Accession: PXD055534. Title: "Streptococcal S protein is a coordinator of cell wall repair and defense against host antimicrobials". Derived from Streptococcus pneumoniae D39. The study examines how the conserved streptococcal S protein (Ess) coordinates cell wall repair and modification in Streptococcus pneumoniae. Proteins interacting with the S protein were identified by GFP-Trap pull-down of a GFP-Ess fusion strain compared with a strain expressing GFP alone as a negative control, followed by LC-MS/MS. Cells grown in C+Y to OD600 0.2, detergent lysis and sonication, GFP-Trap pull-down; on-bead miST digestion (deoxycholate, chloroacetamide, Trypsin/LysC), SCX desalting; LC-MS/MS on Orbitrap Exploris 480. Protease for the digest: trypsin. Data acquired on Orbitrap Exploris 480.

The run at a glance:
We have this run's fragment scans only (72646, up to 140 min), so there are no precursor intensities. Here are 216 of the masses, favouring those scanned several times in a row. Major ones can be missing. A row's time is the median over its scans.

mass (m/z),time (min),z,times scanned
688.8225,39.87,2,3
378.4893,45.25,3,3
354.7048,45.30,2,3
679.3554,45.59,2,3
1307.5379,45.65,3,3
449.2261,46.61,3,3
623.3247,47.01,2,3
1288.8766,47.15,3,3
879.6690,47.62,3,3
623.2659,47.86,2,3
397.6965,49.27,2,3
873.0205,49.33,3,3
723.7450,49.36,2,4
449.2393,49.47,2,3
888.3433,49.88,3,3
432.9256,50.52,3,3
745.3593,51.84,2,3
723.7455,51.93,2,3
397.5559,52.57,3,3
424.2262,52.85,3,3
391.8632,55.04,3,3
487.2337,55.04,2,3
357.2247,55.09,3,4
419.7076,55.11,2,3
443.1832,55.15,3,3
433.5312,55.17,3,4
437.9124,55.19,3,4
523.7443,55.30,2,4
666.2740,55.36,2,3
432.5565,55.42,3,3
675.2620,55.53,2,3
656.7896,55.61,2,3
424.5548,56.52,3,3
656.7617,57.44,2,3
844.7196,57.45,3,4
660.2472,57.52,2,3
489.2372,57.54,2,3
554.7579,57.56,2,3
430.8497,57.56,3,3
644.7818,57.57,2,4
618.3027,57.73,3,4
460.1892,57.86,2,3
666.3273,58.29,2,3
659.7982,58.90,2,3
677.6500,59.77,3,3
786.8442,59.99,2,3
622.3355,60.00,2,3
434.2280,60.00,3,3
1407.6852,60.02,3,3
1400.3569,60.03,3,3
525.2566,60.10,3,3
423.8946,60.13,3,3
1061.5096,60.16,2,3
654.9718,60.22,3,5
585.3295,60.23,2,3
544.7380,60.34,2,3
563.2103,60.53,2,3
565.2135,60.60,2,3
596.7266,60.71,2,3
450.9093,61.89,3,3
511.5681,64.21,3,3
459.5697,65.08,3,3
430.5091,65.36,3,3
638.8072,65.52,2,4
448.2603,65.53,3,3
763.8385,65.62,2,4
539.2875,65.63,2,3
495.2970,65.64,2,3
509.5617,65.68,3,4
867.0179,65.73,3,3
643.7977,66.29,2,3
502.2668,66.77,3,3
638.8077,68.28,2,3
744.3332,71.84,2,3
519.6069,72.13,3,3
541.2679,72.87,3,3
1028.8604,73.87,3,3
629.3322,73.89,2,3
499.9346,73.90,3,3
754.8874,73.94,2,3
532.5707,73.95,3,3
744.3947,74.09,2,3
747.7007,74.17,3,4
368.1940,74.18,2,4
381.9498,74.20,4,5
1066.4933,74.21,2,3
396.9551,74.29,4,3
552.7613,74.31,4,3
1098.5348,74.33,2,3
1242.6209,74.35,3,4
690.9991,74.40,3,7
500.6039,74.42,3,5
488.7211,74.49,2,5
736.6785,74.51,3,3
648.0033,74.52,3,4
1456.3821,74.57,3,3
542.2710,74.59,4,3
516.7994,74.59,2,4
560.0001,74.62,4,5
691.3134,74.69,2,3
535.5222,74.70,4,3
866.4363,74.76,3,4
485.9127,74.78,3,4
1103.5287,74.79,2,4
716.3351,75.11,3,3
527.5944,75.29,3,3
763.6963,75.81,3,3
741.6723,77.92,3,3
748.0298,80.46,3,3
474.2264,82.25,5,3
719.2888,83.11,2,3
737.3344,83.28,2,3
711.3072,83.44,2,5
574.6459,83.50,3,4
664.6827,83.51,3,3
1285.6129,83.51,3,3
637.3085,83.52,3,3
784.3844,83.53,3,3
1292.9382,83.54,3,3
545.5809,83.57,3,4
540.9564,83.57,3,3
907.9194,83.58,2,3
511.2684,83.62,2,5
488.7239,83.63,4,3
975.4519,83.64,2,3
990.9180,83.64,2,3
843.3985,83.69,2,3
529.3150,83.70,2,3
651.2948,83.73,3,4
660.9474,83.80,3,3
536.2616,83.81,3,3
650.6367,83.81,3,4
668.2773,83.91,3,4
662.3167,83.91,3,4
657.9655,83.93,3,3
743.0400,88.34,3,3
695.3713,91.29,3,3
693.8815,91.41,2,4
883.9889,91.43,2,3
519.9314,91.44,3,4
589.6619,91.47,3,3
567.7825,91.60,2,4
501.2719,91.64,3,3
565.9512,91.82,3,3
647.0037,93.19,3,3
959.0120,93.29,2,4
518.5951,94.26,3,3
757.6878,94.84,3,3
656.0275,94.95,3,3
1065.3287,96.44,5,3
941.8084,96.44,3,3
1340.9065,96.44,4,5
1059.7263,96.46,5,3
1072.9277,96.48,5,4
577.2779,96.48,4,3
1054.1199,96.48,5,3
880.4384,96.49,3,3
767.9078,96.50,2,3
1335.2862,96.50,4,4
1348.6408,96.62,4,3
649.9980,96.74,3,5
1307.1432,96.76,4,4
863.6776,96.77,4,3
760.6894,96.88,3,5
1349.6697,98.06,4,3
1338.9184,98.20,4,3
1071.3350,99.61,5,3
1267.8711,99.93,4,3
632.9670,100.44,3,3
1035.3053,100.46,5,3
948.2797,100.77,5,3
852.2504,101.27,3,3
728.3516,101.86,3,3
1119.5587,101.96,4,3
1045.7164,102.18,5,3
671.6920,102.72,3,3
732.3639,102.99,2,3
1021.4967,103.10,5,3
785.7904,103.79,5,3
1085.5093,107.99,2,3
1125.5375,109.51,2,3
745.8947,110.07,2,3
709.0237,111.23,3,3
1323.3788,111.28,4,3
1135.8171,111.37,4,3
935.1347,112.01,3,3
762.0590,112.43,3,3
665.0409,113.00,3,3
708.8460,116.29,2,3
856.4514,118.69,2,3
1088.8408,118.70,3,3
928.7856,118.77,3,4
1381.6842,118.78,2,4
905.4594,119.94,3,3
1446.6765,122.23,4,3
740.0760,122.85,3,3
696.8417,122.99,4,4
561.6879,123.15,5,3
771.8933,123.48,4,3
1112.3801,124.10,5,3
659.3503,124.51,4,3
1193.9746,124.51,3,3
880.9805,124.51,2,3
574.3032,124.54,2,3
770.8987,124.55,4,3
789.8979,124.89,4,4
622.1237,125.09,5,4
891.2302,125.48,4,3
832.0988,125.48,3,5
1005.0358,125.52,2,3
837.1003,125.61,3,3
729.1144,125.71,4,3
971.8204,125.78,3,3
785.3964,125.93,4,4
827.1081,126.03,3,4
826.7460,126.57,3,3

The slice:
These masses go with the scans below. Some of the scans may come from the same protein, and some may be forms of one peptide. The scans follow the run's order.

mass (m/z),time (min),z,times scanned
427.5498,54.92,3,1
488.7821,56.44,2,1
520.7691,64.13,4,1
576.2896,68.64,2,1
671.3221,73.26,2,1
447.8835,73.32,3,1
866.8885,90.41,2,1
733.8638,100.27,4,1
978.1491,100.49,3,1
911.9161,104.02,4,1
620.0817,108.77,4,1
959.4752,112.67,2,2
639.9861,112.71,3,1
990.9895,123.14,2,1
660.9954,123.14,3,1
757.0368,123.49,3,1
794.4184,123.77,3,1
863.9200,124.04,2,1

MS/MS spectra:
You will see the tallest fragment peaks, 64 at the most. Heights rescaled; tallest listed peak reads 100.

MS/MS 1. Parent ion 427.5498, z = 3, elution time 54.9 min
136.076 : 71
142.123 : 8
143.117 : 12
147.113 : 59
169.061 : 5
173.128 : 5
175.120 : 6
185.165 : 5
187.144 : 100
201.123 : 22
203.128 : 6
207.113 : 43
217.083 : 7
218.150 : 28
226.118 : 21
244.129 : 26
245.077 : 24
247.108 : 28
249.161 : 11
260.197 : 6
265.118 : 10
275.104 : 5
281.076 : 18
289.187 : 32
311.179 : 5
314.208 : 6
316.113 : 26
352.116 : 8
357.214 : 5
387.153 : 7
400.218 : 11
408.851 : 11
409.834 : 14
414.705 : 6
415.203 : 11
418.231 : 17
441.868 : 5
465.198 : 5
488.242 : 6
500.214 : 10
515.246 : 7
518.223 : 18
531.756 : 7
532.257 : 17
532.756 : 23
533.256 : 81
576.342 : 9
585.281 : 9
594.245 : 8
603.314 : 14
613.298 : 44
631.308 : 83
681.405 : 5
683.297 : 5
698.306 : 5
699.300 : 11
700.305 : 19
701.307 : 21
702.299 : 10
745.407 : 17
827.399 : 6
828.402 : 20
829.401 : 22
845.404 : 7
Proposed sequence: EYDKLVDEAAK (confident, 99%)
Marked peaks: 147.113 y1; 218.150 y2; 289.187 y3; 418.231 y4; 533.256 y5; 745.407 y7; 201.123 y2-NH3; 400.218 y4-H2O; 515.246 y5-H2O; 275.104 b2-H2O; 518.223 b4-H2O; 631.308 b5-H2O; 845.404 b7-H2O; 265.118 a2; 217.083 internal DE-CO; 244.129 internal DK; 245.077 internal DE; 316.113 internal DEA; 357.214 internal DKL; 387.153 internal DEAA; 136.076 Imm-Y

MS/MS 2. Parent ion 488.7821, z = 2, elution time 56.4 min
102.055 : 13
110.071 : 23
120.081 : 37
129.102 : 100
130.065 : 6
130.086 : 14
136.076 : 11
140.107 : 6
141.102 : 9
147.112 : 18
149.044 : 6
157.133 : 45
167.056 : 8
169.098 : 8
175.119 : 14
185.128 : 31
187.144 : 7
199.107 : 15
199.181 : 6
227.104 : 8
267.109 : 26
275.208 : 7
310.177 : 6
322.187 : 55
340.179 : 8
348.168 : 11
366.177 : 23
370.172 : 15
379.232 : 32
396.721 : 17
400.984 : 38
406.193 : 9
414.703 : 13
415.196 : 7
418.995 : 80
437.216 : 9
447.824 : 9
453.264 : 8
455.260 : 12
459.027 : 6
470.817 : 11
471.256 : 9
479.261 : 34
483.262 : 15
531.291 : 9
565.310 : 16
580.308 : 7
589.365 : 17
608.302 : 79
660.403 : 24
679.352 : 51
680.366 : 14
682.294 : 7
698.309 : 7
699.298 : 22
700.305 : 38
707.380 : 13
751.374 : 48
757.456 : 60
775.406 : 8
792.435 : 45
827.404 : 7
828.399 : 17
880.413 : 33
Proposed sequence: ALLNKDFR (confident, 98%)
Marked peaks: 175.119 y1; 322.187 y2; 437.216 y3; 565.310 y4; 679.352 y5; 340.179 y5²⁺; 792.435 y6; 396.721 y6²⁺; 453.264 y7²⁺; 185.128 b2; 775.406 y6-NH3; 157.133 a2; 471.256 internal LNKD; 120.081 Imm-F

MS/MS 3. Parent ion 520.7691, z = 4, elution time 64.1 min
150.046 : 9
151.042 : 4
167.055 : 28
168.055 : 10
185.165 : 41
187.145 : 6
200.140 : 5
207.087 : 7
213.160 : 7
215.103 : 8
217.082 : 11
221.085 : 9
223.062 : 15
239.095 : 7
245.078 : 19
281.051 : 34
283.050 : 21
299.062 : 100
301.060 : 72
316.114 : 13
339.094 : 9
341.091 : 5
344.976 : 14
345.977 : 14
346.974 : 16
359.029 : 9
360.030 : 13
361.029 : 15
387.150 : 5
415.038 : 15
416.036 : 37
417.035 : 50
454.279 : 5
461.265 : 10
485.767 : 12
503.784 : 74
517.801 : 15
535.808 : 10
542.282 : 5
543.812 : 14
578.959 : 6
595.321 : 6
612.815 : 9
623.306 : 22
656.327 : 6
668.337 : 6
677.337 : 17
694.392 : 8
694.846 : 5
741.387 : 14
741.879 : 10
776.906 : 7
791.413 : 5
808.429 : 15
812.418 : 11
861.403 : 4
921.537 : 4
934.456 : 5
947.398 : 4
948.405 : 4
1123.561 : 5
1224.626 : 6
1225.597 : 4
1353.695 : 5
Proposed sequence: LVDEAAKETSDLNVRYEK (confident, 99%)
Marked peaks: 595.321 y4; 694.392 y5; 808.429 y6; 461.265 y7²⁺; 1123.561 y9; 1224.626 y10; 612.815 y10²⁺; 677.337 y11²⁺; 741.387 y12²⁺; 776.906 y13²⁺; 812.418 y14²⁺; 934.456 y16²⁺; 623.306 y16³⁺; 656.327 y17³⁺; 213.160 b2; 791.413 y6-NH3; 668.337 y11-H2O²⁺; 185.165 a2; 316.114 internal DEA; 387.150 internal DEAA

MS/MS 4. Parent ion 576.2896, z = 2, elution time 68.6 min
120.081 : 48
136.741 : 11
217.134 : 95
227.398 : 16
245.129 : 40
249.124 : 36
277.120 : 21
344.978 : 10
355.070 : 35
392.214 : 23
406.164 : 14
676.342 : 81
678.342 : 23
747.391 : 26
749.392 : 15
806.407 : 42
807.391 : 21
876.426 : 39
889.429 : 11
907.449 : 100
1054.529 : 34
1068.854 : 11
Proposed sequence: PFTGASAQTGSK (confident, 99%)
Marked peaks: 392.214 y4; 678.342 y7; 749.392 y8; 806.407 y9; 907.449 y10; 1054.529 y11; 245.129 b2; 889.429 y10-H2O; 217.134 a2; 249.124 internal FT; 120.081 Imm-F

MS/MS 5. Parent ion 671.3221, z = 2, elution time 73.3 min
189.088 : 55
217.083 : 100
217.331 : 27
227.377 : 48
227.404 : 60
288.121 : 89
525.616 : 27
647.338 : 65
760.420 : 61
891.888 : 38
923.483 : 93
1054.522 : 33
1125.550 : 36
Proposed sequence: SEAMYLAENSVK (fairly confident, 90%)
Marked peaks: 647.338 y6; 760.420 y7; 923.483 y8; 1054.522 y9; 1125.550 y10; 217.083 b2; 288.121 b3; 189.088 a2

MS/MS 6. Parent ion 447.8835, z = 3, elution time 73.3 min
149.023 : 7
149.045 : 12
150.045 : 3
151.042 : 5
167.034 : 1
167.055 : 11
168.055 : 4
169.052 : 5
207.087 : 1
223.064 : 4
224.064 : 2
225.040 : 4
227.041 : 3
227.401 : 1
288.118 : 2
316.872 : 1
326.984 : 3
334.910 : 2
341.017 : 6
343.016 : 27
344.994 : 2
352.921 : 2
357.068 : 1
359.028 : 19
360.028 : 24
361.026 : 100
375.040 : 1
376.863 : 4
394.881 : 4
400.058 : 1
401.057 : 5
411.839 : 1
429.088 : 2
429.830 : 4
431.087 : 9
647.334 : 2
Proposed sequence: SEAMYLAENSVK (tentative, 60%)
Marked peaks: 647.334 y6; 288.118 b3

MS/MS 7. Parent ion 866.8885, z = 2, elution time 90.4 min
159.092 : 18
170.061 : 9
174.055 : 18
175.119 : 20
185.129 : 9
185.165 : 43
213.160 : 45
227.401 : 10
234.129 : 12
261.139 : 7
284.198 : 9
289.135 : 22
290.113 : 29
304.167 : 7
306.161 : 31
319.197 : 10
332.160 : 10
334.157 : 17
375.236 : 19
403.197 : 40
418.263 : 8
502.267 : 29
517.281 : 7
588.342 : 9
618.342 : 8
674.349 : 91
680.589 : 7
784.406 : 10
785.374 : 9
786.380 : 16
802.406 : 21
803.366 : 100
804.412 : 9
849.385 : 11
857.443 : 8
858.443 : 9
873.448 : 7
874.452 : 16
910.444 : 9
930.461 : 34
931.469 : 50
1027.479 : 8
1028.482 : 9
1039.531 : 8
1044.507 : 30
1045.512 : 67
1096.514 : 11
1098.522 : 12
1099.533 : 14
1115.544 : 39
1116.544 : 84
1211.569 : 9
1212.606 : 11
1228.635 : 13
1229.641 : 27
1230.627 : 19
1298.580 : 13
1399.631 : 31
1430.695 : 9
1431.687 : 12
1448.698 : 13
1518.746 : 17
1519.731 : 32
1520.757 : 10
Proposed sequence: WFTSDGEEYAEVTAK (fairly confident, 90%)
Marked peaks: 319.197 y3; 418.263 y4; 618.342 y6; 910.444 y8; 1096.514 y10; 1298.580 y12; 1399.631 y13; 334.157 b2; 306.161 a2; 159.092 Imm-W

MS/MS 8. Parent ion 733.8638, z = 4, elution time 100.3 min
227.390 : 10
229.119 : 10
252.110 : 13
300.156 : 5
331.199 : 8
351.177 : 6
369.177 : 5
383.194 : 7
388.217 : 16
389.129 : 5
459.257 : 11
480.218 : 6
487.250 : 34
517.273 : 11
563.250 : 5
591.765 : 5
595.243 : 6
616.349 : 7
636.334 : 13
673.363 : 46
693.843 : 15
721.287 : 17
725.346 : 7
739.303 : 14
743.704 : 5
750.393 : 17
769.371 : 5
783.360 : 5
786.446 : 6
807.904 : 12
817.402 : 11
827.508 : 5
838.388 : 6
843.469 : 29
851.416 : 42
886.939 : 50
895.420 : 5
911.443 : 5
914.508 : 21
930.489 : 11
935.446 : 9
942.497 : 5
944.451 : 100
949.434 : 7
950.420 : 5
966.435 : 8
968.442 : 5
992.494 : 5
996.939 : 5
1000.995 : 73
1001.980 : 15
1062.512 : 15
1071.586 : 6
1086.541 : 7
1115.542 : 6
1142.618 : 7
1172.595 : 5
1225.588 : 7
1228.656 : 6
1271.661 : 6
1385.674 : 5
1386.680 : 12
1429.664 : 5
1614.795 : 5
Proposed sequence: VAEEYKDNIYYTQSGSGIAGLGVNIDR (fairly confident, 90%)
Marked peaks: 517.273 y4; 616.349 y5; 673.363 y6; 786.446 y7; 843.469 y8; 914.508 y9; 1228.656 y13; 300.156 b3; 949.434 b8; 1062.512 b9; 1225.588 b10

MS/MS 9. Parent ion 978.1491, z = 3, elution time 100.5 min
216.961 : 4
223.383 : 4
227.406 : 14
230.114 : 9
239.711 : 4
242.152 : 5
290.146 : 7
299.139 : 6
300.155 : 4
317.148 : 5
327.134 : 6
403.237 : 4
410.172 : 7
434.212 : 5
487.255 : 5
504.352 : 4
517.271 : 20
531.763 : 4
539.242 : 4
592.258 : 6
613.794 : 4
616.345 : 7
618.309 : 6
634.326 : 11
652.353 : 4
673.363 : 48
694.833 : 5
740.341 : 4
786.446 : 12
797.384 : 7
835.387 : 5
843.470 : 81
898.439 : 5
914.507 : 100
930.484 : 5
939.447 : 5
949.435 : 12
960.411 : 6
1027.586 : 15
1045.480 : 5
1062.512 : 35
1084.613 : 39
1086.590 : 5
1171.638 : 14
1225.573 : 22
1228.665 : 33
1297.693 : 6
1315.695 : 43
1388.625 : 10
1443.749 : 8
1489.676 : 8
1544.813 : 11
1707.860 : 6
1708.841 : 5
The same neutral mass as scan 8, at another charge and at about the same time. Shared peaks include scan 8's b10, y4, y5, y6, y7, y8, y9 and y13.
Proposed sequence: VAEEYKDNIYYTQSGSGIAGLGVNIDR (confident, 99%)
Marked peaks: 290.146 y2; 403.237 y3; 517.271 y4; 616.345 y5; 673.363 y6; 786.446 y7; 843.470 y8; 914.507 y9; 1027.586 y10; 1084.613 y11; 1171.638 y12; 1228.665 y13; 1315.695 y14; 1443.749 y15; 1544.813 y16; 1707.860 y17; 300.155 b3; 592.258 b5; 835.387 b7; 949.435 b8; 1062.512 b9; 531.763 b9²⁺; 1225.573 b10; 1388.625 b11; 694.833 b11²⁺; 1489.676 b12; 1045.480 b19²⁺; 1297.693 y14-H2O; 230.114 internal TQ; 242.152 internal GIA; 299.139 internal YY-CO; 317.148 internal TQS; 327.134 internal YY

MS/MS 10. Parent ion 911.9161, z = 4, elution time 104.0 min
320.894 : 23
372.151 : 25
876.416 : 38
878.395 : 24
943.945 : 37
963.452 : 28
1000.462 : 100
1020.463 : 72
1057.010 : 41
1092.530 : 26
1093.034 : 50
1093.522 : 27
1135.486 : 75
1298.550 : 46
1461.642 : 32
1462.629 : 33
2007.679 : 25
Proposed sequence: NEQYWDKENVHLDTINLAYYDGSDQESLER (fairly confident, 90%)
Marked peaks: 876.416 y7; 963.452 y8; 1020.463 y9; 1135.486 y10; 1298.550 y11; 372.151 b3; 1000.462 b16²⁺; 1057.010 b17²⁺; 1092.530 b18²⁺; 878.395 b14-NH3²⁺; 1093.034 b18²⁺ isotope

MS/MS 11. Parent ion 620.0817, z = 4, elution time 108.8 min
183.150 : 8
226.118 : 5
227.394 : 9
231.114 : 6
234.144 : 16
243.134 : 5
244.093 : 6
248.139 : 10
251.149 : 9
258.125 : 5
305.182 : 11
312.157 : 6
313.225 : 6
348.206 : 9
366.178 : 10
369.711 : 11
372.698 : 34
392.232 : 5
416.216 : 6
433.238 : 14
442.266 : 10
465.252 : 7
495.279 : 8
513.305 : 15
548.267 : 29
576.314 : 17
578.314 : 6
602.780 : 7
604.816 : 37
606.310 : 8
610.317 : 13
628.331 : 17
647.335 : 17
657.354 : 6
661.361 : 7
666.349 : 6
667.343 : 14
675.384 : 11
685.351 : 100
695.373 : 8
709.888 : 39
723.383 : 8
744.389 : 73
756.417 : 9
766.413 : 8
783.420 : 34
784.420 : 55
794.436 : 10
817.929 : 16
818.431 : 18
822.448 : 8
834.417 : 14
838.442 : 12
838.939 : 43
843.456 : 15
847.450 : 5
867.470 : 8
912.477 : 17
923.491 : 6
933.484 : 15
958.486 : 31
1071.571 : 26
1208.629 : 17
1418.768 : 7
Proposed sequence: KALEADGVQFPIHLDVPVDQASK (confident, 99%)
Marked peaks: 234.144 y2; 305.182 y3; 433.238 y4; 548.267 y5; 647.335 y6; 744.389 y7; 372.698 y7²⁺; 843.456 y8; 958.486 y9; 1071.571 y10; 1208.629 y11; 604.816 y11²⁺; 661.361 y12²⁺; 1418.768 y13; 709.888 y13²⁺; 783.420 y14²⁺; 847.450 y15²⁺; 313.225 b3; 442.266 b4; 513.305 b5; 628.331 b6; 685.351 b7; 784.420 b8; 912.477 b9; 817.929 b15²⁺; 867.470 b16²⁺; 416.216 y4-NH3; 838.442 y15-H2O²⁺; 838.939 y15-NH3²⁺; 610.317 b6-H2O; 667.343 b7-H2O; 766.413 b8-H2O; 657.354 a7; 243.134 internal LE; 244.093 internal DQ; 251.149 internal IH; 312.157 internal DVP; 348.206 internal PIH; 366.178 internal HLD; 576.314 internal PIHLD; 675.384 internal PIHLDV; 818.431 b15²⁺ isotope

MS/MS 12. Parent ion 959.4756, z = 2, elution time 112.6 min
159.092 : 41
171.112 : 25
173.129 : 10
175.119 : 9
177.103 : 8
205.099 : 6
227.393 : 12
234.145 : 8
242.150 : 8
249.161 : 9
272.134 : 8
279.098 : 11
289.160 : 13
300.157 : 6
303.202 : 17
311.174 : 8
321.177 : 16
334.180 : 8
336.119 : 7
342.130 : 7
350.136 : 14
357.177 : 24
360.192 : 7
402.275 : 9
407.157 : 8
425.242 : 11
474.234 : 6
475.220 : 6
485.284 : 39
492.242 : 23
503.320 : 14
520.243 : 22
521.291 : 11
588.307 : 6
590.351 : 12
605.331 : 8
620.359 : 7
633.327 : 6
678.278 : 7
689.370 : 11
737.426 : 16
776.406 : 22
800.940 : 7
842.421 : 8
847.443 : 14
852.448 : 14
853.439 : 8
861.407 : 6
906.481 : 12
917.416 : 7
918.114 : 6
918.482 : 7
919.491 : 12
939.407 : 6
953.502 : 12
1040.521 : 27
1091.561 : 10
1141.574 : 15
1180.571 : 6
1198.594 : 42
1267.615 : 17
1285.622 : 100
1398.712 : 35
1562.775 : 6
Proposed sequence: GLADYLSGTSTDFSTVGVK (confident, 99%)
Marked peaks: 303.202 y3; 402.275 y4; 503.320 y5; 590.351 y6; 737.426 y7; 852.448 y8; 953.502 y9; 1040.521 y10; 1141.574 y11; 1198.594 y12; 1285.622 y13; 1398.712 y14; 171.112 b2; 242.150 b3; 357.177 b4; 520.243 b5; 633.327 b6; 1180.571 y12-H2O; 1267.615 y13-H2O; 492.242 a5; 605.331 a6; 279.098 internal DY; 300.157 internal LAD; 350.136 internal ADY

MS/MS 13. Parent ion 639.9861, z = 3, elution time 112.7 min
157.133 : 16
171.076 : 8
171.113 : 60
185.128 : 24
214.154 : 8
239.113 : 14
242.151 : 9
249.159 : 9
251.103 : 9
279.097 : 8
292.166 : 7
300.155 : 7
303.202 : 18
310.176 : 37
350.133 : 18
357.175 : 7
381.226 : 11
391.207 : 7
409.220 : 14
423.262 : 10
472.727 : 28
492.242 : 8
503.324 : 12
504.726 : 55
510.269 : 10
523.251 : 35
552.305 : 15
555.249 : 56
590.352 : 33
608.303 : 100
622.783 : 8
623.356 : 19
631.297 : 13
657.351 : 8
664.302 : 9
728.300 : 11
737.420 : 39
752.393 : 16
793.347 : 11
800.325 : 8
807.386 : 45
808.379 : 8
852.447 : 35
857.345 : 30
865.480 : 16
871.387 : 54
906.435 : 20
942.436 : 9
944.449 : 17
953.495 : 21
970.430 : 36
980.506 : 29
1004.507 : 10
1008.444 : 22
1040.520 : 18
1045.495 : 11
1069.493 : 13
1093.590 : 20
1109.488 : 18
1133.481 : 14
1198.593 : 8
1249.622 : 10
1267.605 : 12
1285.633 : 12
Same neutral mass as scan 12, at another charge and at about the same time. The peaks in common include that scan's y5, y6, y7, y8, y9, y10, y12 and y13.
Proposed sequence: GLADYLSGTSTDFSTVGVK (confident, 99%)
Marked peaks: 303.202 y3; 503.324 y5; 590.352 y6; 737.420 y7; 852.447 y8; 953.495 y9; 1040.520 y10; 1198.593 y12; 1285.633 y13; 171.113 b2; 242.151 b3; 357.175 b4; 1267.605 y13-H2O; 214.154 a3; 300.155 internal LAD; 350.133 internal ADY
Another precursor seems to contribute: LALDLEIATYR (2+, m/z 639.36): 185.128 b2; 510.269 y4; 623.356 y5; 752.393 y6; 865.480 y7; 980.506 y8; 1093.590 y9

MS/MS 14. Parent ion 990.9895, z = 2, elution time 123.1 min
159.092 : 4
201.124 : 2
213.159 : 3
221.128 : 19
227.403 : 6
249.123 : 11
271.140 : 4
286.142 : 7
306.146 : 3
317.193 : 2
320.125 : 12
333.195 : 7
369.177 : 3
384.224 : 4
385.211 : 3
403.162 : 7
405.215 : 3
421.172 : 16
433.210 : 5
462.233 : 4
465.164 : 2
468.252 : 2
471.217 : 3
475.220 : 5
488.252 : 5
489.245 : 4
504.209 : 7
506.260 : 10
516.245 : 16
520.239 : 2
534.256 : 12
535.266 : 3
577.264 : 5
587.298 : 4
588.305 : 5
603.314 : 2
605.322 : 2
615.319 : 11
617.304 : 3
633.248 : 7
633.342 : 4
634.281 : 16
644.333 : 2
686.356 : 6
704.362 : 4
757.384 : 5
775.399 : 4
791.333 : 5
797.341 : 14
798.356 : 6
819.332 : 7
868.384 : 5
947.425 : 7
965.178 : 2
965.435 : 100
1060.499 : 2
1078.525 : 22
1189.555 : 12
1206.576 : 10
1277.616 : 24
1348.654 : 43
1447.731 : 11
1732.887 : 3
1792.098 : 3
Proposed sequence: TFGDLVAAQLPAYGDEWK (confident, 99%)
Marked peaks: 333.195 y2; 462.233 y3; 577.264 y4; 634.281 y5; 797.341 y6; 868.384 y7; 965.435 y8; 1078.525 y9; 1206.576 y10; 1277.616 y11; 1348.654 y12; 1447.731 y13; 249.123 b2; 306.146 b3; 421.172 b4; 534.256 b5; 704.362 b7; 775.399 b8; 947.425 y8-H2O; 1060.499 y9-H2O; 1189.555 y10-NH3; 403.162 b4-H2O; 516.245 b5-H2O; 615.319 b6-H2O; 686.356 b7-H2O; 757.384 b8-H2O; 221.128 a2; 506.260 a5; 213.159 internal LV; 271.140 internal AAQ; 286.142 internal GDL; 320.125 internal FGD; 384.224 internal AAQL; 385.211 internal GDLV; 433.210 internal FGDL; 465.164 internal YGDE; 504.209 internal PAYGD; 633.248 internal PAYGDE; 159.092 Imm-W

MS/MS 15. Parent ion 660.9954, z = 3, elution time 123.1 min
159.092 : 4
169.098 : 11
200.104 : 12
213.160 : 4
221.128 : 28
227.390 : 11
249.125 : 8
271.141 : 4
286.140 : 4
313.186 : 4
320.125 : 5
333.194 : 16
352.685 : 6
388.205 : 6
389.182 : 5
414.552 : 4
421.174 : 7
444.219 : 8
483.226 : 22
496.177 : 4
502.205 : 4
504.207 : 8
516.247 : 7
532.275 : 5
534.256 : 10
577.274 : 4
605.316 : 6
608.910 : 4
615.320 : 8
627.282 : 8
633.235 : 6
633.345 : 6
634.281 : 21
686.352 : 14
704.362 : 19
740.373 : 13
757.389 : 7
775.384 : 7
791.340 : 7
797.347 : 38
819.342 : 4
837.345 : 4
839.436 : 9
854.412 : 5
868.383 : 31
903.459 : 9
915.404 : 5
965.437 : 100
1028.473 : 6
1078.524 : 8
The same neutral mass as scan 14, at another charge and at about the same time. The peaks in common include scan 14's b5, b7, y2, y5, y6, y7, y8 and y9.
Proposed sequence: TFGDLVAAQLPAYGDEWK (confident, 99%)
Marked peaks: 333.194 y2; 634.281 y5; 797.347 y6; 868.383 y7; 965.437 y8; 483.226 y8²⁺; 1078.524 y9; 249.125 b2; 421.174 b4; 534.256 b5; 704.362 b7; 903.459 b9; 444.219 y3-H2O; 516.247 b5-H2O; 615.320 b6-H2O; 686.352 b7-H2O; 757.389 b8-H2O; 221.128 a2; 169.098 internal PA; 200.104 internal AQ; 213.160 internal LV; 271.141 internal AAQ; 286.140 internal GDL; 313.186 internal AQL; 320.125 internal FGD; 389.182 internal PAYG; 504.207 internal PAYGD; 159.092 Imm-W

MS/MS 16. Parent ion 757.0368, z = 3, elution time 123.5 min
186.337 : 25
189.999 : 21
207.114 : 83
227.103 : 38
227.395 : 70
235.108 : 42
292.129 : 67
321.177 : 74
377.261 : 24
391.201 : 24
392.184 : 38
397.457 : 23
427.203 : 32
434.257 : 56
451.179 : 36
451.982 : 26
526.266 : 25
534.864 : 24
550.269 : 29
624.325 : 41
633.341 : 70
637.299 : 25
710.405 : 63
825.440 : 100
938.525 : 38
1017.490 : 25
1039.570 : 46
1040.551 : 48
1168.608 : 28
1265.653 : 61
Proposed sequence: AYGYVYTADPETLDYLISSK (confident, 98%)
Marked peaks: 321.177 y3; 434.257 y4; 710.405 y6; 825.440 y7; 938.525 y8; 1039.570 y9; 1168.608 y10; 1265.653 y11; 633.341 y11²⁺; 235.108 b2; 292.129 b3; 624.325 y11-H2O²⁺; 207.114 a2; 227.103 internal PE; 392.184 internal LDY

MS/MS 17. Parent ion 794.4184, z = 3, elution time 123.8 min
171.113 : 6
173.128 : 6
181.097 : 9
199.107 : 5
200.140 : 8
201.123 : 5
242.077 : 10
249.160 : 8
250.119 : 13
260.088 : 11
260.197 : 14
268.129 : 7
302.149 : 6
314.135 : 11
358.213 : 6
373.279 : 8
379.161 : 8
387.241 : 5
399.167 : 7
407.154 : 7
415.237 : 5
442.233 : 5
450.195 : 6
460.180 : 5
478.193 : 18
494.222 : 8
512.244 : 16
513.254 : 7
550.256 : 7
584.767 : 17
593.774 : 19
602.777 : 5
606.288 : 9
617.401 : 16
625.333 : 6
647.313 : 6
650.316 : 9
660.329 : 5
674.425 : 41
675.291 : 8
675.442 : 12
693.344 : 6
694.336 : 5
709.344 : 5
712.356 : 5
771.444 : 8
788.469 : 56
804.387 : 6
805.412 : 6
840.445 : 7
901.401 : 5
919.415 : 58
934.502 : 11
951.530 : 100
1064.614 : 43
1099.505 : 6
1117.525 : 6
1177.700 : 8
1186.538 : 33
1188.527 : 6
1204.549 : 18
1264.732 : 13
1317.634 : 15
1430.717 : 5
Proposed sequence: GSDFAKPTDPTSLLYNGPFLLK (confident, 99%)
Marked peaks: 260.197 y2; 373.279 y3; 617.401 y5; 674.425 y6; 788.469 y7; 951.530 y8; 1064.614 y9; 1177.700 y10; 1264.732 y11; 260.088 b3; 407.154 b4; 478.193 b5; 606.288 b6; 804.387 b8; 919.415 b9; 1117.525 b11; 1204.549 b12; 602.777 b12²⁺; 1317.634 b13; 1430.717 b14; 771.444 y7-NH3; 934.502 y8-NH3; 242.077 b3-H2O; 460.180 b5-H2O; 901.401 b9-H2O; 1099.505 b11-H2O; 550.256 b11-H2O²⁺; 1186.538 b12-H2O; 593.774 b12-H2O²⁺; 650.316 b13-H2O²⁺; 379.161 a4; 450.195 a5; 171.113 internal PT-CO; 173.128 internal SL-CO; 181.097 internal PT-H2O; 199.107 internal PT; 200.140 internal AK; 201.123 internal SL; 302.149 internal GPF; 314.135 internal PTD; 358.213 internal PFL; 415.237 internal GPFL; 442.233 internal KPTD

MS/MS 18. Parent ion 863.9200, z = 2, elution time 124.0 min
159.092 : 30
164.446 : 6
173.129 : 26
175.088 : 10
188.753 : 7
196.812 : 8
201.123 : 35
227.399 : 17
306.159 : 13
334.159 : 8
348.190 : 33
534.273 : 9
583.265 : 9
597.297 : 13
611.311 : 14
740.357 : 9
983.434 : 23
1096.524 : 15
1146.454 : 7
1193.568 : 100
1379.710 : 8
Proposed sequence: SIFWPLNEEFETSK (confident, 99%)
Marked peaks: 611.311 y5; 740.357 y6; 983.434 y8; 1096.524 y9; 1193.568 y10; 597.297 y10²⁺; 201.123 b2; 348.190 b3; 534.273 b4; 173.129 a2; 306.159 internal FW-CO; 334.159 internal FW; 159.092 Imm-W

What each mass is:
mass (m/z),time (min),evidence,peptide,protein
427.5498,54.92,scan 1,EYDKLVDEAAK,a variant or close relative of amiA
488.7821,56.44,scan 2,ALLNKDFR,amiA (or a close relative)
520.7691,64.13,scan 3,LVDEAAKETSDLNVRYEK,a variant or close relative of amiA
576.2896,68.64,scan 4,PFTGASAQTGSK,amiA
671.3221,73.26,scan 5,SEAMYLAENSVK,amiA
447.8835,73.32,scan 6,SEAMYLAENSVK (uncertain),"amiA, if the peptide is right"
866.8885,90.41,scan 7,WFTSDGEEYAEVTAK,amiA
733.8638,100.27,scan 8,VAEEYKDNIYYTQSGSGIAGLGVNIDR,amiA
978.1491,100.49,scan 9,VAEEYKDNIYYTQSGSGIAGLGVNIDR,amiA
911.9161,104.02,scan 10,NEQYWDKENVHLDTINLAYYDGSDQESLER,amiA
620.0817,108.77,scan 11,KALEADGVQFPIHLDVPVDQASK,amiA
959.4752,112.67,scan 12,GLADYLSGTSTDFSTVGVK,amiA
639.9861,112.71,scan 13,GLADYLSGTSTDFSTVGVK,amiA
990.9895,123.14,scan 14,TFGDLVAAQLPAYGDEWK,amiA
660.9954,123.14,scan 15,TFGDLVAAQLPAYGDEWK,amiA
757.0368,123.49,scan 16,AYGYVYTADPETLDYLISSK,amiA
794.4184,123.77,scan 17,GSDFAKPTDPTSLLYNGPFLLK,amiA
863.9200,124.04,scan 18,SIFWPLNEEFETSK,amiA

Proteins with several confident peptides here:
- Scans 1, 2, 3, 4, 5, 7, 8, 9, 10, 11, 12, 13, 14, 15, 16, 17 and 18: 14 peptides of Oligopeptide-binding protein AmiA (amiA, P18791) or of its close relatives. Scan 6 may belong here too.